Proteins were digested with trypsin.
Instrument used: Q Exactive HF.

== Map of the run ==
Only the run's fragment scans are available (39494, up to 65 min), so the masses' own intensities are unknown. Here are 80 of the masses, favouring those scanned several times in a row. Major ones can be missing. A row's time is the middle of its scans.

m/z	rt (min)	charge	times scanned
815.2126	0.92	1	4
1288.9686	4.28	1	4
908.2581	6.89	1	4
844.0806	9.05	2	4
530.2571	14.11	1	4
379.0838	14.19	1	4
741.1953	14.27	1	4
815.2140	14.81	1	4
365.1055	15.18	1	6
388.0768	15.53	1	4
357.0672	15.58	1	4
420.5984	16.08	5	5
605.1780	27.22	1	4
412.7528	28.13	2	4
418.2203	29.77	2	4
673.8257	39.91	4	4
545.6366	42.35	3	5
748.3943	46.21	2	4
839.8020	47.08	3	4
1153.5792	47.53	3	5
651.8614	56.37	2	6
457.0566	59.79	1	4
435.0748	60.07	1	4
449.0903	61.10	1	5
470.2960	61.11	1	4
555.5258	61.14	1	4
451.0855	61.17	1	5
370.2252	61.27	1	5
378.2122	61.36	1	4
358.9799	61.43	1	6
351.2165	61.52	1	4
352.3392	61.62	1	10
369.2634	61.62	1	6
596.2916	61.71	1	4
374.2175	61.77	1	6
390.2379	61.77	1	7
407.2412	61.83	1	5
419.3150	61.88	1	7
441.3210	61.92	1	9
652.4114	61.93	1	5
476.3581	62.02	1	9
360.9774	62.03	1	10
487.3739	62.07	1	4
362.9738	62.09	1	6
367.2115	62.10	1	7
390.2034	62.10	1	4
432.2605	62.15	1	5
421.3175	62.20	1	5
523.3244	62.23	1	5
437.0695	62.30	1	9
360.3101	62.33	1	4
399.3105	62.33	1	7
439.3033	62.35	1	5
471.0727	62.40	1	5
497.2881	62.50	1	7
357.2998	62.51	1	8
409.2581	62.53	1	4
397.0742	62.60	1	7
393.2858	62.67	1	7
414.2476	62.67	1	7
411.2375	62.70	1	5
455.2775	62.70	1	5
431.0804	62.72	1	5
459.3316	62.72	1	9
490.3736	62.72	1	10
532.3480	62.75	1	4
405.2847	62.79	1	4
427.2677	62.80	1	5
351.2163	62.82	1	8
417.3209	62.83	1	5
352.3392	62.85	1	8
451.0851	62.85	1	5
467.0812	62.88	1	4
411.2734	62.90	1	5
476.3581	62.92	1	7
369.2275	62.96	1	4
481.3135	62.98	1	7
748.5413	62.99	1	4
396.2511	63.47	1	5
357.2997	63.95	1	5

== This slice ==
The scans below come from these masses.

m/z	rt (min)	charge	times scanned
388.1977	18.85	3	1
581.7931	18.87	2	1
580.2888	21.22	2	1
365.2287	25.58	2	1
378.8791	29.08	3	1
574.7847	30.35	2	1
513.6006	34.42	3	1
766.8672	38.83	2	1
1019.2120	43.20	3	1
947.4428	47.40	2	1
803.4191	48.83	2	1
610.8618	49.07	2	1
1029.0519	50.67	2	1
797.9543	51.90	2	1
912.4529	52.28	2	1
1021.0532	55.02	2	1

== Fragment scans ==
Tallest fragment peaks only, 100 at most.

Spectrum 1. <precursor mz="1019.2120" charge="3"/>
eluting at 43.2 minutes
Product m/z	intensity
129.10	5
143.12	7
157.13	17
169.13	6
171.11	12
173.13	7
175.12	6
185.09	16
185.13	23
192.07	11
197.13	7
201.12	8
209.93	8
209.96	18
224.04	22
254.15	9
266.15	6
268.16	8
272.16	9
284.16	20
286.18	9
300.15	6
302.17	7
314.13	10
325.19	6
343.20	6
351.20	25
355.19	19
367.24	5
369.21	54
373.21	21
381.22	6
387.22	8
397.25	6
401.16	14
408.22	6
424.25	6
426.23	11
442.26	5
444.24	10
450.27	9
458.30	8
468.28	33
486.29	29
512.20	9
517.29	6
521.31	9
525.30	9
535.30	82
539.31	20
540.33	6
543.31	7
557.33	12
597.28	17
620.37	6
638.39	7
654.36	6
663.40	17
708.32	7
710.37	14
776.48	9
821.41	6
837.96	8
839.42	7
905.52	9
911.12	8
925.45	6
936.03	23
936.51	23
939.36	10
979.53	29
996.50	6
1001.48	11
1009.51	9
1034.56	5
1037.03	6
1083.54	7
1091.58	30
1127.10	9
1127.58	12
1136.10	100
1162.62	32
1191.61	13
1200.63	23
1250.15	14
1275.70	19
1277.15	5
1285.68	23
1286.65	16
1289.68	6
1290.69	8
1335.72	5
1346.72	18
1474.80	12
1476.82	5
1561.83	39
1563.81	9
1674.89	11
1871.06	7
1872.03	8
Fragment matches: 381.22 (y3 +PHK), 535.30 (y5 +PG), 663.40 (y6 +K), 776.48 (y7 +L), 905.52 (y8 +E), 1034.56 (y9 +E), 1091.58 (y10 +G), 1162.62 (y11 +A), 1275.70 (y12 +L), 1346.72 (y13 +A), 1474.80 (y14 +Q), 1561.83 (y15 +S), 1674.89 (y16 +I), 837.96 (y16++), 1871.06 (y18 +PV), 936.03 (y18++), 979.53 (y19++ +S), 1037.03 (y20++ +D), 1136.10 (y22++ +PT), 1200.63 (y23++ +E), 1250.15 (y24++ +V), 1285.68 (y25++ +A), 185.13 (b2 +AI), 286.18 (b3 +T), 387.22 (b4 +T), 486.29 (b5 +V), 557.33 (b6 +A), 129.10 (y1-H2O), 1127.10 (y22-H2O++), 1127.58 (y22-NH3++), 1191.61 (y23-H2O++), 1277.15 (y25-NH3++), 268.16 (b3-H2O), 369.21 (b4-H2O), 468.28 (b5-H2O), 539.31 (b6-H2O), 638.39 (b7-H2O), 1563.81 (b16-H2O), 157.13 (a2), 458.30 (a5), 143.12 (int(VA-CO)), 169.13 (int(PV-CO)), 171.11 (int(VA)), 173.13 (int(TV-CO)), 185.09 (int(SP)), 197.13 (int(PV)), 201.12 (int(TV)), 254.15 (int(TVA-H2O)), 266.15 (int(SPV-H2O)), 272.16 (int(TVA)), 284.16 (int(SPV)), 300.15 (int(AVE)), 302.17 (int(TTV)), 314.13 (int(PTD)), 373.21 (int(TTVA)), 397.25 (int(SPVI)), 401.16 (int(PTDS)), 525.30 (int(PVISQ))
Likeliest peptide: AITTVAVEPTDSPVISQALAGEELKPGPHK [secure, 99%]

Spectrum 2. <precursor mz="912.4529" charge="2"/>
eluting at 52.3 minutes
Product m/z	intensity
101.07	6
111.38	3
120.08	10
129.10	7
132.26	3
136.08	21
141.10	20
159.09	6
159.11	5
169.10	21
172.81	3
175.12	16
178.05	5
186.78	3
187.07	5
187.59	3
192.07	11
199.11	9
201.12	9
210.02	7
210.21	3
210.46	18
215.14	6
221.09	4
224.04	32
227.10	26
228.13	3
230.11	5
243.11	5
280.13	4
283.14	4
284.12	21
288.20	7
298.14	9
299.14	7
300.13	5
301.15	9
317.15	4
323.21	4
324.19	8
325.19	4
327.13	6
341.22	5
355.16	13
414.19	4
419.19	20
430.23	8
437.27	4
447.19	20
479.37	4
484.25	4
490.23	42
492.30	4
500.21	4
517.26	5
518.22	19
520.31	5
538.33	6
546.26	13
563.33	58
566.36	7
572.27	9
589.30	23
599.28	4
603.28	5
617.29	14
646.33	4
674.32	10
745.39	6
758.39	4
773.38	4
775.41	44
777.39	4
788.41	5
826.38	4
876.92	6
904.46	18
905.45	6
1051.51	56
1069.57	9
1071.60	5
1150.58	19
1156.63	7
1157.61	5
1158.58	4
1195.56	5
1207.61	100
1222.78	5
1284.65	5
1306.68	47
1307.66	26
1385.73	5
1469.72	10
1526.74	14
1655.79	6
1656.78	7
Fragment matches: 175.12 (y1 +R), 288.20 (y2 +L), 492.30 (y4 +GF), 563.33 (y5 +A), 775.41 (y7 +PD), 904.46 (y8 +E), 1051.51 (y9 +F), 1150.58 (y10 +V), 1207.61 (y11 +G), 1306.68 (y12 +V), 1469.72 (y13 +Y), 1526.74 (y14 +G), 1655.79 (y15 +E), 876.92 (y16++ +P), 169.10 (b2 +AP), 298.14 (b3 +E), 355.16 (b4 +G), 518.22 (b5 +Y), 617.29 (b6 +V), 674.32 (b7 +G), 773.38 (b8 +V), 758.39 (y7-NH3), 517.26 (y9-H2O++), 280.13 (b3-H2O), 500.21 (b5-H2O), 599.28 (b6-H2O), 141.10 (a2), 490.23 (a5), 589.30 (a6), 745.39 (a8), 187.07 (int(EG)), 199.11 (int(PE-CO)), 221.09 (int(GY)), 227.10 (int(PE)), 284.12 (int(PEG)), 447.19 (int(PEGY)), 603.28 (int(PEGYVG)), 120.08 (F immonium), 136.08 (Y immonium)
Likeliest peptide: APEGYVGVFEPDAGFLR [secure, 99%]

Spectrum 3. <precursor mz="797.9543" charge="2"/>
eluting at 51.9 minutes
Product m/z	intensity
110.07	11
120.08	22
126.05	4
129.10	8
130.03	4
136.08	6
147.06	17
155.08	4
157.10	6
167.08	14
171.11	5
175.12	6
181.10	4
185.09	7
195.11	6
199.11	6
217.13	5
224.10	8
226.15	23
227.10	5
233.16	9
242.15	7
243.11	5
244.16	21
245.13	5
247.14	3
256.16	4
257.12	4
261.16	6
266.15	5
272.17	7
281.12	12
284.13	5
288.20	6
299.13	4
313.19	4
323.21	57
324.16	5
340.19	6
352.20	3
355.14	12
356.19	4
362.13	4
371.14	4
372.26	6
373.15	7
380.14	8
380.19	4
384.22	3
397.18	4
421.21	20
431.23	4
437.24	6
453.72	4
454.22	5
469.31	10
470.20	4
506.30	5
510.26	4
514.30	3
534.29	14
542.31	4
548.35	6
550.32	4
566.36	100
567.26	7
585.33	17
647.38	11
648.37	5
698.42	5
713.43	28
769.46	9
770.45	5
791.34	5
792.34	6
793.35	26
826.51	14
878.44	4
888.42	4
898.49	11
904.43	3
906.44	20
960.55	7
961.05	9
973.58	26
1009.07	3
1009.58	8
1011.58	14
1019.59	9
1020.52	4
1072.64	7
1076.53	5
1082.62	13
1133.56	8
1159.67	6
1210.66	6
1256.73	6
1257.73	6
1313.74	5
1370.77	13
Fragment matches: none
Likeliest peptide: unknown

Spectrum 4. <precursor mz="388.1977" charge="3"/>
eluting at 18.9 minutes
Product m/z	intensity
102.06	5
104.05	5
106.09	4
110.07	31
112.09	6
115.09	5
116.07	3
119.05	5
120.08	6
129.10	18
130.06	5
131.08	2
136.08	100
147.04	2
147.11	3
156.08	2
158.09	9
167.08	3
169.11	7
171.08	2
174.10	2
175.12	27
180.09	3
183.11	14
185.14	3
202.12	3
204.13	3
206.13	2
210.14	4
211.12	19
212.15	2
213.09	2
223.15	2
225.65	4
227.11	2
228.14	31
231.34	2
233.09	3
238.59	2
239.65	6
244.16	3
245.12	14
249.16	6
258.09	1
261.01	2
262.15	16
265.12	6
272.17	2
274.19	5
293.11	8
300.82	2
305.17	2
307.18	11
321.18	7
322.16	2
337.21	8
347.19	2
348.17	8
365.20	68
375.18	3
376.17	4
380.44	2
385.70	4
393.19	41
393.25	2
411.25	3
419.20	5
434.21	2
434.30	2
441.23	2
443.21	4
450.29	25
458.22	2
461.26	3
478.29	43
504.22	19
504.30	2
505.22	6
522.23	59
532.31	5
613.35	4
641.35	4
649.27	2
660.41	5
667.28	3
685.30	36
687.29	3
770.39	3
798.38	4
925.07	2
Fragment matches: 175.12 (y1 +R), 262.15 (y2 +S), 393.19 (y3 +M), 522.23 (y4 +E), 685.30 (y5 +Y), 798.38 (y6 +L), 228.14 (b2 +AR), 365.20 (b3 +H), 183.11 (b3++), 478.29 (b4 +L), 239.65 (b4++), 641.35 (b5 +Y), 321.18 (b5++), 770.39 (b6 +E), 385.70 (b6++), 158.09 (y1-NH3), 245.12 (y2-NH3), 375.18 (y3-H2O), 376.17 (y3-NH3), 504.22 (y4-H2O), 667.28 (y5-H2O), 210.14 (b2-H2O), 211.12 (b2-NH3), 347.19 (b3-H2O), 348.17 (b3-NH3), 174.10 (b3-H2O++), 461.26 (b4-NH3), 337.21 (a3), 450.29 (a4), 613.35 (a5), 265.12 (int(YE-CO)), 293.11 (int(YE)), 102.06 (E immonium), 104.05 (M immonium), 110.07 (H immonium), 112.09 (R-NH3 immonium), 136.08 (Y immonium)
Likeliest peptide: ARHLYEMSR [secure, 99%]

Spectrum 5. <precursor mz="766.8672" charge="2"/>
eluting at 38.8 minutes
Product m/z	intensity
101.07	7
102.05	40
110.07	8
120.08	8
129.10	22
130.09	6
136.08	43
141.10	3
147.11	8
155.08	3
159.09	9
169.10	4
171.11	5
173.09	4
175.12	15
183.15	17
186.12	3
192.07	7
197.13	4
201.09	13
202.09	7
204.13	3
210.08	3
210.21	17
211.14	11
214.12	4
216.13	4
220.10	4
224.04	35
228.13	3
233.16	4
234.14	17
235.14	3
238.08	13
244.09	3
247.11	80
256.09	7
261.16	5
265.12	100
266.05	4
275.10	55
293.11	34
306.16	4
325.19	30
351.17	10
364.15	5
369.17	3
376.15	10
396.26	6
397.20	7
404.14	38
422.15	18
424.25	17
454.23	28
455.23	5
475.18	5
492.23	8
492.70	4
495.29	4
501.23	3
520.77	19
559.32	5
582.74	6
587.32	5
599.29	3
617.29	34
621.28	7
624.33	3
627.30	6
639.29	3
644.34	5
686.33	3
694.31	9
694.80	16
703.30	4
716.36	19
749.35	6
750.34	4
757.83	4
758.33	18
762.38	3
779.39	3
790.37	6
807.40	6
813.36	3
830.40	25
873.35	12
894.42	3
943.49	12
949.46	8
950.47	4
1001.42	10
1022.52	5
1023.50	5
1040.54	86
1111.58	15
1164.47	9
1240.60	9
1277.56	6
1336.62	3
Fragment matches: 147.11 (y1 +K), 234.14 (y2 +S), 397.20 (y3 +Y), 454.23 (y4 +G), 617.29 (y5 +Y), 716.36 (y6 +V), 830.40 (y7 +N), 943.49 (y8 +L), 1040.54 (y9 +P), 520.77 (y9++), 1111.58 (y10 +A), 1240.60 (y11 +E), 293.11 (b2 +EY), 422.15 (b3 +E), 129.10 (y1-H2O), 130.09 (y1-NH3), 216.13 (y2-H2O), 599.29 (y5-H2O), 813.36 (y7-NH3), 1022.52 (y9-H2O), 1023.50 (y9-NH3), 275.10 (b2-H2O), 404.14 (b3-H2O), 475.18 (b4-H2O), 102.05 (a1), 265.12 (a2), 141.10 (int(AP-CO)), 169.10 (int(AP)), 173.09 (int(EA-CO)), 183.15 (int(PL-CO)), 186.12 (int(NV-CO)), 201.09 (int(EA)), 211.14 (int(PL)), 214.12 (int(NV)), 228.13 (int(LN)), 325.19 (int(PLN)), 364.15 (int(YEA)), 424.25 (int(PLNV)), 587.32 (int(PLNVY)), 644.34 (int(PLNVYG)), 136.08 (Y immonium)
Likeliest peptide: EYEAPLNVYGYSK [secure, 99%]

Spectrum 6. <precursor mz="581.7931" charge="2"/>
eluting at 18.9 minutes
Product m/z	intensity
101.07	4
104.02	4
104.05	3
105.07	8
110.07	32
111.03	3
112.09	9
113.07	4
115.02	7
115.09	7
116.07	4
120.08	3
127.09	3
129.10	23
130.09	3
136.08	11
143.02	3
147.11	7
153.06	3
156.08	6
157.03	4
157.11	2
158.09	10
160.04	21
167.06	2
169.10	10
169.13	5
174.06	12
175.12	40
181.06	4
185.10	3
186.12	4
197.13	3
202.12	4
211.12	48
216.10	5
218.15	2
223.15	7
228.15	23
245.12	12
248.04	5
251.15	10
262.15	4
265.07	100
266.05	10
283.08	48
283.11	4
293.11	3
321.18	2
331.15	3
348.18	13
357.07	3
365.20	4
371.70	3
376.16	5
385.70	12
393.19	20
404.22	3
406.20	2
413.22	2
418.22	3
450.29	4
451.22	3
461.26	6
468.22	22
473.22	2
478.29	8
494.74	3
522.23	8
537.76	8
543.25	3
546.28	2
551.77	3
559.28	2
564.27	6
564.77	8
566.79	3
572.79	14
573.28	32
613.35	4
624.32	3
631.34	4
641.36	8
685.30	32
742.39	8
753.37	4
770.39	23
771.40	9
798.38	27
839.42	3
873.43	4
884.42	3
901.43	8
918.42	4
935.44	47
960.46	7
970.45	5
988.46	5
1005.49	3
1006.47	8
Same neutral mass as scan 4, at another charge and at about the same time. Shared peaks include that scan's b6, b6++, y1, y2, y3, y4, y5 and y6.
Fragment matches: 175.12 (y1 +R), 262.15 (y2 +S), 393.19 (y3 +M), 522.23 (y4 +E), 685.30 (y5 +Y), 798.38 (y6 +L), 935.44 (y7 +H), 468.22 (y7++), 546.28 (y8++ +R), 228.15 (b2 +AR), 365.20 (b3 +H), 478.29 (b4 +L), 641.36 (b5 +Y), 321.18 (b5++), 770.39 (b6 +E), 385.70 (b6++), 901.43 (b7 +M), 451.22 (b7++), 988.46 (b8 +S), 494.74 (b8++), 157.11 (y1-H2O), 158.09 (y1-NH3), 245.12 (y2-NH3), 376.16 (y3-NH3), 918.42 (y7-NH3), 537.76 (y8-NH3++), 211.12 (b2-NH3), 348.18 (b3-NH3), 461.26 (b4-NH3), 624.32 (b5-NH3), 753.37 (b6-NH3), 884.42 (b7-NH3), 970.45 (b8-H2O), 450.29 (a4), 613.35 (a5), 572.79 (precursor-H2O++), 573.28 (precursor-NH3++), 223.15 (int(HL-CO)), 251.15 (int(HL)), 293.11 (int(YE)), 406.20 (int(LYE)), 543.25 (int(HLYE)), 104.05 (M immonium), 110.07 (H immonium), 112.09 (R-NH3 immonium), 136.08 (Y immonium)
Likeliest peptide: ARHLYEMSR [secure, 99%]

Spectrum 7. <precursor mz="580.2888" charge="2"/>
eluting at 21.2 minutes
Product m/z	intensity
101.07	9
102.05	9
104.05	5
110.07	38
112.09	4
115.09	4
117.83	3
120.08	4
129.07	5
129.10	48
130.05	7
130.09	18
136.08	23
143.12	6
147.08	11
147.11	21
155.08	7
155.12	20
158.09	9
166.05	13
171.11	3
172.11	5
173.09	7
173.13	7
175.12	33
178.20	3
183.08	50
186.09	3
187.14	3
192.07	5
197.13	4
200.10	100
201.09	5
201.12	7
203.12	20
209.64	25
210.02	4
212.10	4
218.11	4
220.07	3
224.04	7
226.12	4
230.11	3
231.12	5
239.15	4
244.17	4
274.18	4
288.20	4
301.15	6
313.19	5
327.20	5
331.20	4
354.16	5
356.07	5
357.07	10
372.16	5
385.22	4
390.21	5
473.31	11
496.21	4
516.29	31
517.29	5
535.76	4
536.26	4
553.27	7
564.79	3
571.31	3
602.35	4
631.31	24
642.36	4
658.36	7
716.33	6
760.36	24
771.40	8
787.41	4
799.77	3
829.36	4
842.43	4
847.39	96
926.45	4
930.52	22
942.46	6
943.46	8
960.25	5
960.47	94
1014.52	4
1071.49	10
Fragment matches: 175.12 (y1 +R), 288.20 (y2 +I), 516.29 (y4 +NN), 631.31 (y5 +D), 760.36 (y6 +E), 847.39 (y7 +S), 960.47 (y8 +L), 200.10 (b2 +AQ), 313.19 (b3 +L), 158.09 (y1-NH3), 385.22 (y3-NH3), 942.46 (y8-H2O), 1071.49 (y9-NH3), 535.76 (y9-H2O++), 183.08 (b2-NH3), 172.11 (a2), 173.13 (int(LS-CO)), 201.12 (int(LS)), 101.07 (Q immonium), 102.05 (E immonium), 112.09 (R-NH3 immonium), 536.26 (y9-H2O++ iso1)
Likeliest peptide: AQLSEDNNIR [secure, 99%]
Another precursor seems to contribute: VMSLQEPTKK (2+, m/z 580.82): 147.11 (y1), 231.12 (b2), 473.31 (y4), 602.35 (y5), 930.52 (y8), 1014.52 (b9)

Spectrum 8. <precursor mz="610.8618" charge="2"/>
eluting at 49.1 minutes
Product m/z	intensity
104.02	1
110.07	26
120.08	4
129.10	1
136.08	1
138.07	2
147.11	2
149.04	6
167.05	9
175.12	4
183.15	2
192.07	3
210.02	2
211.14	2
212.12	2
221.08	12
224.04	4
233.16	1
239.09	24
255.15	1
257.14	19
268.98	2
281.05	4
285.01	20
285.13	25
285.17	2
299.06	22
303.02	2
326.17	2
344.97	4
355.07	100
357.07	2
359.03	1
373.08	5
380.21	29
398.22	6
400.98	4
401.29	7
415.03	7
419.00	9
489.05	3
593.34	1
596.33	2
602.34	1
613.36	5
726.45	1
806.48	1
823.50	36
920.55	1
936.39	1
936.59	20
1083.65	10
Fragment matches: 175.12 (y1 +R), 401.29 (y3 +IL), 613.36 (y5 +PD), 726.45 (y6 +L), 823.50 (y7 +P), 936.59 (y8 +L), 1083.65 (y9 +F), 285.13 (b2 +HF), 398.22 (b3 +L), 596.33 (y5-NH3), 380.21 (b3-H2O), 257.14 (a2), 602.34 (precursor-NH3++), 183.15 (int(LP-CO)), 211.14 (int(LP)), 326.17 (int(LPD)), 110.07 (H immonium), 120.08 (F immonium)
Likeliest peptide: HFLPLPDILR [secure, 99%]

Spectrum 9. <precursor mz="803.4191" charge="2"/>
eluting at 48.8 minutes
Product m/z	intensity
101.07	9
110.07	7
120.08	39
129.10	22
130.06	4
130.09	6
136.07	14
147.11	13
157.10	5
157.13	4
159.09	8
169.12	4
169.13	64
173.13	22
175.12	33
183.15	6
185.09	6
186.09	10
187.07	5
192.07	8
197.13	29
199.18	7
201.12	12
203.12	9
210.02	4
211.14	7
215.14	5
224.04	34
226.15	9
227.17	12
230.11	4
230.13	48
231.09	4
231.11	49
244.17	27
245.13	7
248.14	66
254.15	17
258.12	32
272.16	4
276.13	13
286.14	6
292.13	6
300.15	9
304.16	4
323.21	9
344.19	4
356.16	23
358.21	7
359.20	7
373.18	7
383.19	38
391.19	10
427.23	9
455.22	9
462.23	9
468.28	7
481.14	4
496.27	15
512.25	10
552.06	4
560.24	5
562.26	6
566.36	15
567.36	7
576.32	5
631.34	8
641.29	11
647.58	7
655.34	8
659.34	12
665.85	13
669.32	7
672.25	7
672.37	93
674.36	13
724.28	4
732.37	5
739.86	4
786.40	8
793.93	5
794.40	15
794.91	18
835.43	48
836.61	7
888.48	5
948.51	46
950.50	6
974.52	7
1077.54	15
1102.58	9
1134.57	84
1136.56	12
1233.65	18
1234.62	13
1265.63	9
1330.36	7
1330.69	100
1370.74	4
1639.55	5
Fragment matches: 175.12 (y1 +R), 304.16 (y2 +E), 391.19 (y3 +S), 462.23 (y4 +A), 672.37 (y6 +PL), 835.43 (y7 +Y), 948.51 (y8 +L), 1077.54 (y9 +E), 1134.57 (y10 +G), 1233.65 (y11 +V), 1330.69 (y12 +P), 665.85 (y12++), 276.13 (b2 +QF), 373.18 (b3 +P), 655.34 (y6-NH3), 258.12 (b2-H2O), 356.16 (b3-NH3), 455.22 (b4-NH3), 512.25 (b5-NH3), 641.29 (b6-NH3), 101.07 (a1), 248.14 (a2), 794.40 (precursor-H2O++), 794.91 (precursor-NH3++), 129.10 (int(VG-CO)), 157.10 (int(VG)), 169.13 (int(PV-CO)), 183.15 (int(PL-CO)), 187.07 (int(GE)), 197.13 (int(PV)), 211.14 (int(PL)), 245.13 (int(FP)), 254.15 (int(PVG)), 286.14 (int(VGE)), 300.15 (int(GEL)), 344.19 (int(FPV)), 383.19 (int(PVGE)), 496.27 (int(PVGEL)), 659.34 (int(PVGELY)), 120.08 (F immonium), 136.07 (Y immonium)
Likeliest peptide: QFPVGELYPLASER [secure, 99%]

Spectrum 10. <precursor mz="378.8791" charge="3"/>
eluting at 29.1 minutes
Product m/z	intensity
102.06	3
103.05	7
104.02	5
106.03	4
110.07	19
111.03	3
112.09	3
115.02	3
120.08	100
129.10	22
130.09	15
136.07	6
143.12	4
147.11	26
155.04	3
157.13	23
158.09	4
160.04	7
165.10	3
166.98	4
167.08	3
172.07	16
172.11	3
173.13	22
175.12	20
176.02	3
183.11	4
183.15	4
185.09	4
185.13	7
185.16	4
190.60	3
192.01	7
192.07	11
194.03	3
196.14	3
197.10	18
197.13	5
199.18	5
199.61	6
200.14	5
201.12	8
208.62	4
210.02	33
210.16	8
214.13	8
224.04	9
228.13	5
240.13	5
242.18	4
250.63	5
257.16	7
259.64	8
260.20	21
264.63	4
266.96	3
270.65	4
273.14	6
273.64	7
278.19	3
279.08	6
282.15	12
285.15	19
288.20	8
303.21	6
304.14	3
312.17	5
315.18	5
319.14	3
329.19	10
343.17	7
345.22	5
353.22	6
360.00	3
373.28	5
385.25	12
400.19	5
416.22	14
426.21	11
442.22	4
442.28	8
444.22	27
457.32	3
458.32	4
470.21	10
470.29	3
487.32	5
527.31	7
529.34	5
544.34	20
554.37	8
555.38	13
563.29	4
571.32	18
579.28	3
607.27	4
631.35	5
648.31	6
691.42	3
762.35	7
Fragment matches: 147.11 (y1 +K), 260.20 (y2 +I), 373.28 (y3 +I), 487.32 (y4 +N), 544.34 (y5 +G), 691.42 (y6 +F), 214.13 (b2 +GR), 343.17 (b3 +E), 444.22 (b4 +T), 648.31 (b6 +FG), 762.35 (b7 +N), 129.10 (y1-H2O), 130.09 (y1-NH3), 242.18 (y2-H2O), 527.31 (y5-NH3), 197.10 (b2-NH3), 426.21 (b4-H2O), 315.18 (a3), 416.22 (a4), 285.15 (int(GNI)), 319.14 (int(FGN)), 102.06 (E immonium), 112.09 (R-NH3 immonium), 120.08 (F immonium)
Likeliest peptide: GRETFGNIIK [secure, 99%]

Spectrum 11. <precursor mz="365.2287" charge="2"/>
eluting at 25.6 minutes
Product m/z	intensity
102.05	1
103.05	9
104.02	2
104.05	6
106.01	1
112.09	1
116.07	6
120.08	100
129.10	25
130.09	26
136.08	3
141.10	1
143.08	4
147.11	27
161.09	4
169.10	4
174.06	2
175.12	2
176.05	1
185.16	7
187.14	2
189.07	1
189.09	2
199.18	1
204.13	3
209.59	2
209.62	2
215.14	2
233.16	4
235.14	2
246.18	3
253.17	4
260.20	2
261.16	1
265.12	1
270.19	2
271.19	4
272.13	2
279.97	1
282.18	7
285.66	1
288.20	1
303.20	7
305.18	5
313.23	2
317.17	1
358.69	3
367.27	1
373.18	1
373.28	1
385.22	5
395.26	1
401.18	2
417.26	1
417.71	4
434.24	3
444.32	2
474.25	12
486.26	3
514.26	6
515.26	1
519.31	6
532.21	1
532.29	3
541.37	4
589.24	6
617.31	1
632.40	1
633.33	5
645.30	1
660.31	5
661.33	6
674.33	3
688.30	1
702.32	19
Fragment matches: 147.11 (y1 +K), 260.20 (y2 +L), 373.28 (y3 +L), 444.32 (y4 +A), 541.37 (y5 +P), 271.19 (y5++), 189.09 (b2 +ST), 129.10 (y1-H2O), 130.09 (y1-NH3), 161.09 (a2)
Likeliest peptide: STPALLK [probable, 95%]
Another precursor seems to contribute: FLRDEMGVK (3+, m/z 365.53): 246.18 (y2), 261.16 (b2), 303.20 (y3), 417.26 (b3), 434.24 (y4), 532.29 (b4), 661.33 (b5)

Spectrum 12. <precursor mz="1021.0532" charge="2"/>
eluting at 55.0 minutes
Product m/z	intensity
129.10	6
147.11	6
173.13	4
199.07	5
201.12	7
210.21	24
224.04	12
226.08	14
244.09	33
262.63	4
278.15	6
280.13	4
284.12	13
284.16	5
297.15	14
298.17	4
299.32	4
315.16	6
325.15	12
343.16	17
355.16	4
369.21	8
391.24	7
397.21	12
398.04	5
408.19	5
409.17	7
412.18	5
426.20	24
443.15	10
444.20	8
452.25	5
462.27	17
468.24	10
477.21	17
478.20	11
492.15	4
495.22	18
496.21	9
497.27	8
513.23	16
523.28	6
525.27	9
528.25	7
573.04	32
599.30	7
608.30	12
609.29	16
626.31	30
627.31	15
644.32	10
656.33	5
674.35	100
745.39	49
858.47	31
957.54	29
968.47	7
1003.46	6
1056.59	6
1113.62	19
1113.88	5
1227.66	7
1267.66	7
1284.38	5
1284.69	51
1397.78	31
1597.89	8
Fragment matches: 147.11 (y1 +K), 278.15 (y2 +M), 391.24 (y3 +L), 462.27 (y4 +A), 674.35 (y6 +PD), 745.39 (y7 +A), 858.47 (y8 +L), 957.54 (y9 +V), 1113.62 (y11 +GV), 1227.66 (y12 +N), 1284.69 (y13 +G), 1397.78 (y14 +I), 1597.89 (y16 +SI), 244.09 (b2 +EN), 343.16 (b3 +V), 444.20 (b4 +T), 644.32 (b6 +SI), 129.10 (y1-H2O), 1267.66 (y13-NH3), 226.08 (b2-H2O), 325.15 (b3-H2O), 426.20 (b4-H2O), 513.23 (b5-H2O), 626.31 (b6-H2O), 968.47 (b10-NH3), 315.16 (a3), 173.13 (int(VT-CO)), 201.12 (int(VT)), 284.12 (int(APD)), 355.16 (int(APDA)), 397.21 (int(LAPD)), 528.25 (int(PDALM))
Likeliest peptide: ENVTSIIGNGVVLAPDALMK [secure, 99%]

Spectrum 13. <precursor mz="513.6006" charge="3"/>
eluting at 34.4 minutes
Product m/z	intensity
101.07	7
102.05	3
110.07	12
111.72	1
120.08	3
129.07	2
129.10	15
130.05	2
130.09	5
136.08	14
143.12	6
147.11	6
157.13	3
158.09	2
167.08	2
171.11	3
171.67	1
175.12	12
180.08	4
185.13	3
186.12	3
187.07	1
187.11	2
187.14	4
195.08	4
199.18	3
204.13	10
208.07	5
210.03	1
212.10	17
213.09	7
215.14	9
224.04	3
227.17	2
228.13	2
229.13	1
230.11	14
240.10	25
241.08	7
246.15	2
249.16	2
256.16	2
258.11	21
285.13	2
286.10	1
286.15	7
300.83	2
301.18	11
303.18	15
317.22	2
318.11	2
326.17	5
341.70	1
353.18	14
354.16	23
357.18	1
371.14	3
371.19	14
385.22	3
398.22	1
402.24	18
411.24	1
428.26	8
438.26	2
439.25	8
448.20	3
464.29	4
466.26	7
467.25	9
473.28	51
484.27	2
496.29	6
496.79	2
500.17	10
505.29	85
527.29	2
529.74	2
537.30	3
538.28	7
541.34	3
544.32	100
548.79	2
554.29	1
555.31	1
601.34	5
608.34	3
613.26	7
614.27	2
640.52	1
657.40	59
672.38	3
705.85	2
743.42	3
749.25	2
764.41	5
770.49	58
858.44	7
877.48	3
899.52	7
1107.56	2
Fragment matches: 147.11 (y1 +K), 204.13 (y2 +G), 317.22 (y3 +I), 464.29 (y4 +F), 601.34 (y5 +H), 764.41 (y6 +Y), 877.48 (y7 +L), 439.25 (y7++), 554.29 (y9++ +TE), 705.85 (y12++ +DST), 129.10 (y1-H2O), 130.09 (y1-NH3), 186.12 (y2-H2O), 187.11 (y2-NH3), 529.74 (b9-NH3++), 102.05 (E immonium), 110.07 (H immonium), 120.08 (F immonium), 136.08 (Y immonium)
Likeliest peptide: KDSTTELYHFIGK [probable, 90%]
Another precursor seems to contribute: QELLAAVGAR (2+, m/z 514.30): 175.12 (y1), 246.15 (y2), 258.11 (b2), 303.18 (y3), 371.19 (b3), 402.24 (y4), 473.28 (y5), 544.32 (y6), 657.40 (y7), 770.49 (y8), 899.52 (y9)

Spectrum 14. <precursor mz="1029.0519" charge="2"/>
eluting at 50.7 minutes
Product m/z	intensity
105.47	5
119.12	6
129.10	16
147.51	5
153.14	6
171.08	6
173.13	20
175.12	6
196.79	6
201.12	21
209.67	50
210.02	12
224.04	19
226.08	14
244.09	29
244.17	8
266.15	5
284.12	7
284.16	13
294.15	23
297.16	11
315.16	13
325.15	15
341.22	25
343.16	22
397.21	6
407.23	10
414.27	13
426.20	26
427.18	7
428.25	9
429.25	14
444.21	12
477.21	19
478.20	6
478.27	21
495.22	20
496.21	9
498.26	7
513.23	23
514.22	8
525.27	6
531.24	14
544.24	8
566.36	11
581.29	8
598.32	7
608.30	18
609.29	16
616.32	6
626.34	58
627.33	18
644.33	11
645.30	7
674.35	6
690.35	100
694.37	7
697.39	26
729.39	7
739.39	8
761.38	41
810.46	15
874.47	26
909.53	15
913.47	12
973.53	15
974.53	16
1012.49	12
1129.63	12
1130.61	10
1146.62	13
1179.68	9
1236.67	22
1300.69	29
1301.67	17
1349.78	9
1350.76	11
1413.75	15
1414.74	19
Compared with scan 12, the neutral mass is about 16.00 Da heavier. Recurring here: scan 12's b2, b3 and b4. Shifted by that mass: that scan's y2 to 294.15, y3 to 407.23, y4 to 478.27, y6 to 690.35, y7 to 761.38.
Fragment matches: 294.15 (y2 +M[Oxidation]K), 407.23 (y3 +L), 478.27 (y4 +A), 690.35 (y6 +PD), 761.38 (y7 +A), 874.47 (y8 +L), 973.53 (y9 +V), 1129.63 (y11 +GV), 1300.69 (y13 +GN), 244.09 (b2 +EN), 343.16 (b3 +V), 444.21 (b4 +T), 531.24 (b5 +S), 129.10 (y1-H2O), 414.27 (y4-CH4SO), 626.34 (y6-CH4SO), 697.39 (y7-CH4SO), 1179.68 (y12-CH4SO), 1349.78 (y14-CH4SO), 226.08 (b2-H2O), 325.15 (b3-H2O), 426.20 (b4-H2O), 427.18 (b4-NH3), 513.23 (b5-H2O), 739.39 (b7-H2O), 315.16 (a3), 284.12 (int(APD)), 397.21 (int(LAPD)), 544.24 (int(PDALM[Oxidation])), 974.53 (y9 iso1)
Likeliest peptide: ENVTSIIGNGVVLAPDALM[Oxidation]K [secure, 99%]

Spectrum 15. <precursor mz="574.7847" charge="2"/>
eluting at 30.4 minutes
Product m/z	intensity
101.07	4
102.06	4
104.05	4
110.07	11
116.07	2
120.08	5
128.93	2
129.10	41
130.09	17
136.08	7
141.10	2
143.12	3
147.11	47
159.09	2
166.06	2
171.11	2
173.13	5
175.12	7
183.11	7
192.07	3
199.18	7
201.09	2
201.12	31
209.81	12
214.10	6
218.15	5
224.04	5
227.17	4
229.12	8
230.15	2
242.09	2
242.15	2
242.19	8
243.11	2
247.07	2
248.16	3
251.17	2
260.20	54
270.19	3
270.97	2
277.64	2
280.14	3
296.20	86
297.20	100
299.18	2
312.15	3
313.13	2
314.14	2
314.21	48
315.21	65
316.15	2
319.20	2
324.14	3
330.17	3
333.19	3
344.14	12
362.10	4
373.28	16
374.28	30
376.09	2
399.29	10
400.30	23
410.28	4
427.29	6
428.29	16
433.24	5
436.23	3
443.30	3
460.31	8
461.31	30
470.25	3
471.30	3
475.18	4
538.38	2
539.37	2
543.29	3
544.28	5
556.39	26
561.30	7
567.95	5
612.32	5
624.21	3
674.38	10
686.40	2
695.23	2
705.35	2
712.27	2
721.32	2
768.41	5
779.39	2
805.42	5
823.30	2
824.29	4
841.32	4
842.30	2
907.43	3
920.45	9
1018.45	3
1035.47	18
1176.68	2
Fragment matches: 147.11 (y1 +K), 248.16 (y2 +T), 319.20 (y3 +A), 433.24 (y4 +N), 561.30 (y5 +Q), 674.38 (y6 +L), 805.42 (y7 +M), 920.45 (y8 +D), 1035.47 (y9 +D), 229.12 (b2 +ID), 344.14 (b3 +D), 475.18 (b4 +M), 129.10 (y1-H2O), 130.09 (y1-NH3), 230.15 (y2-H2O), 543.29 (y5-H2O), 544.28 (y5-NH3), 1018.45 (y9-NH3), 201.12 (a2), 316.15 (a3), 101.07 (Q immonium), 104.05 (M immonium)
Likeliest peptide: IDDMLQNATK [secure, 99%]

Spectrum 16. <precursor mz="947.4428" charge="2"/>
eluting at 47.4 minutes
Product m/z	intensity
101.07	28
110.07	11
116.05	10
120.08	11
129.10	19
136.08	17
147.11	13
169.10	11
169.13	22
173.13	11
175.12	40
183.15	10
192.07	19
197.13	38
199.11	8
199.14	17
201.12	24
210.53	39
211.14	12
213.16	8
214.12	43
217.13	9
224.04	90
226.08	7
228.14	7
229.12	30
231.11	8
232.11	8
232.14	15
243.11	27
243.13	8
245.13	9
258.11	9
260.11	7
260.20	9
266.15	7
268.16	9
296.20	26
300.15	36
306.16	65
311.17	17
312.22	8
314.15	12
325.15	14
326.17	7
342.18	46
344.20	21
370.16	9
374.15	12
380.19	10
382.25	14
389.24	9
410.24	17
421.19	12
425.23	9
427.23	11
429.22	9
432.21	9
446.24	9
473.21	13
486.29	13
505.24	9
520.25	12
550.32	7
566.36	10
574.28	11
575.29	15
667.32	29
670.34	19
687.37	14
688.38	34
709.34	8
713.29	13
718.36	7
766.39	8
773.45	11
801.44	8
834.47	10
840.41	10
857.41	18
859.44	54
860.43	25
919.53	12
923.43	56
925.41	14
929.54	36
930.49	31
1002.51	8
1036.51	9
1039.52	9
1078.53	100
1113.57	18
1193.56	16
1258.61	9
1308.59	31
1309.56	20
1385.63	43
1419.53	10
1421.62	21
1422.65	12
Fragment matches: 175.12 (y1 +R), 306.16 (y2 +M), 520.25 (y4 +VD), 667.32 (y5 +F), 766.39 (y6 +V), 1078.53 (y9 +PNT), 1193.56 (y10 +D), 1308.59 (y11 +D), 214.12 (b2 +VN), 342.18 (b3 +Q), 473.21 (b4 +M), 325.15 (b3-NH3), 374.15 (int(NQM)), 101.07 (Q immonium), 120.08 (F immonium)
Likeliest peptide: VNQMIDDPNTVFVDMR [secure, 99%]

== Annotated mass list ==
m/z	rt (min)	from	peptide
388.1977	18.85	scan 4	ARHLYEMSR
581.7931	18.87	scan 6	ARHLYEMSR
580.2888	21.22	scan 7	AQLSEDNNIR
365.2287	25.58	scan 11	STPALLK
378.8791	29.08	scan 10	GRETFGNIIK
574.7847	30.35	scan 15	IDDMLQNATK
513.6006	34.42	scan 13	KDSTTELYHFIGK
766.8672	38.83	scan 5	EYEAPLNVYGYSK
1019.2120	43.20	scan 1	AITTVAVEPTDSPVISQALAGEELKPGPHK
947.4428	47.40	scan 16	VNQMIDDPNTVFVDMR
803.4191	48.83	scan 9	QFPVGELYPLASER
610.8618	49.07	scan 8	HFLPLPDILR
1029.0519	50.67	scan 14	ENVTSIIGNGVVLAPDALM[Oxidation]K
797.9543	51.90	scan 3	unassigned
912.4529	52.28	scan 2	APEGYVGVFEPDAGFLR
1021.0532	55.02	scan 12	ENVTSIIGNGVVLAPDALMK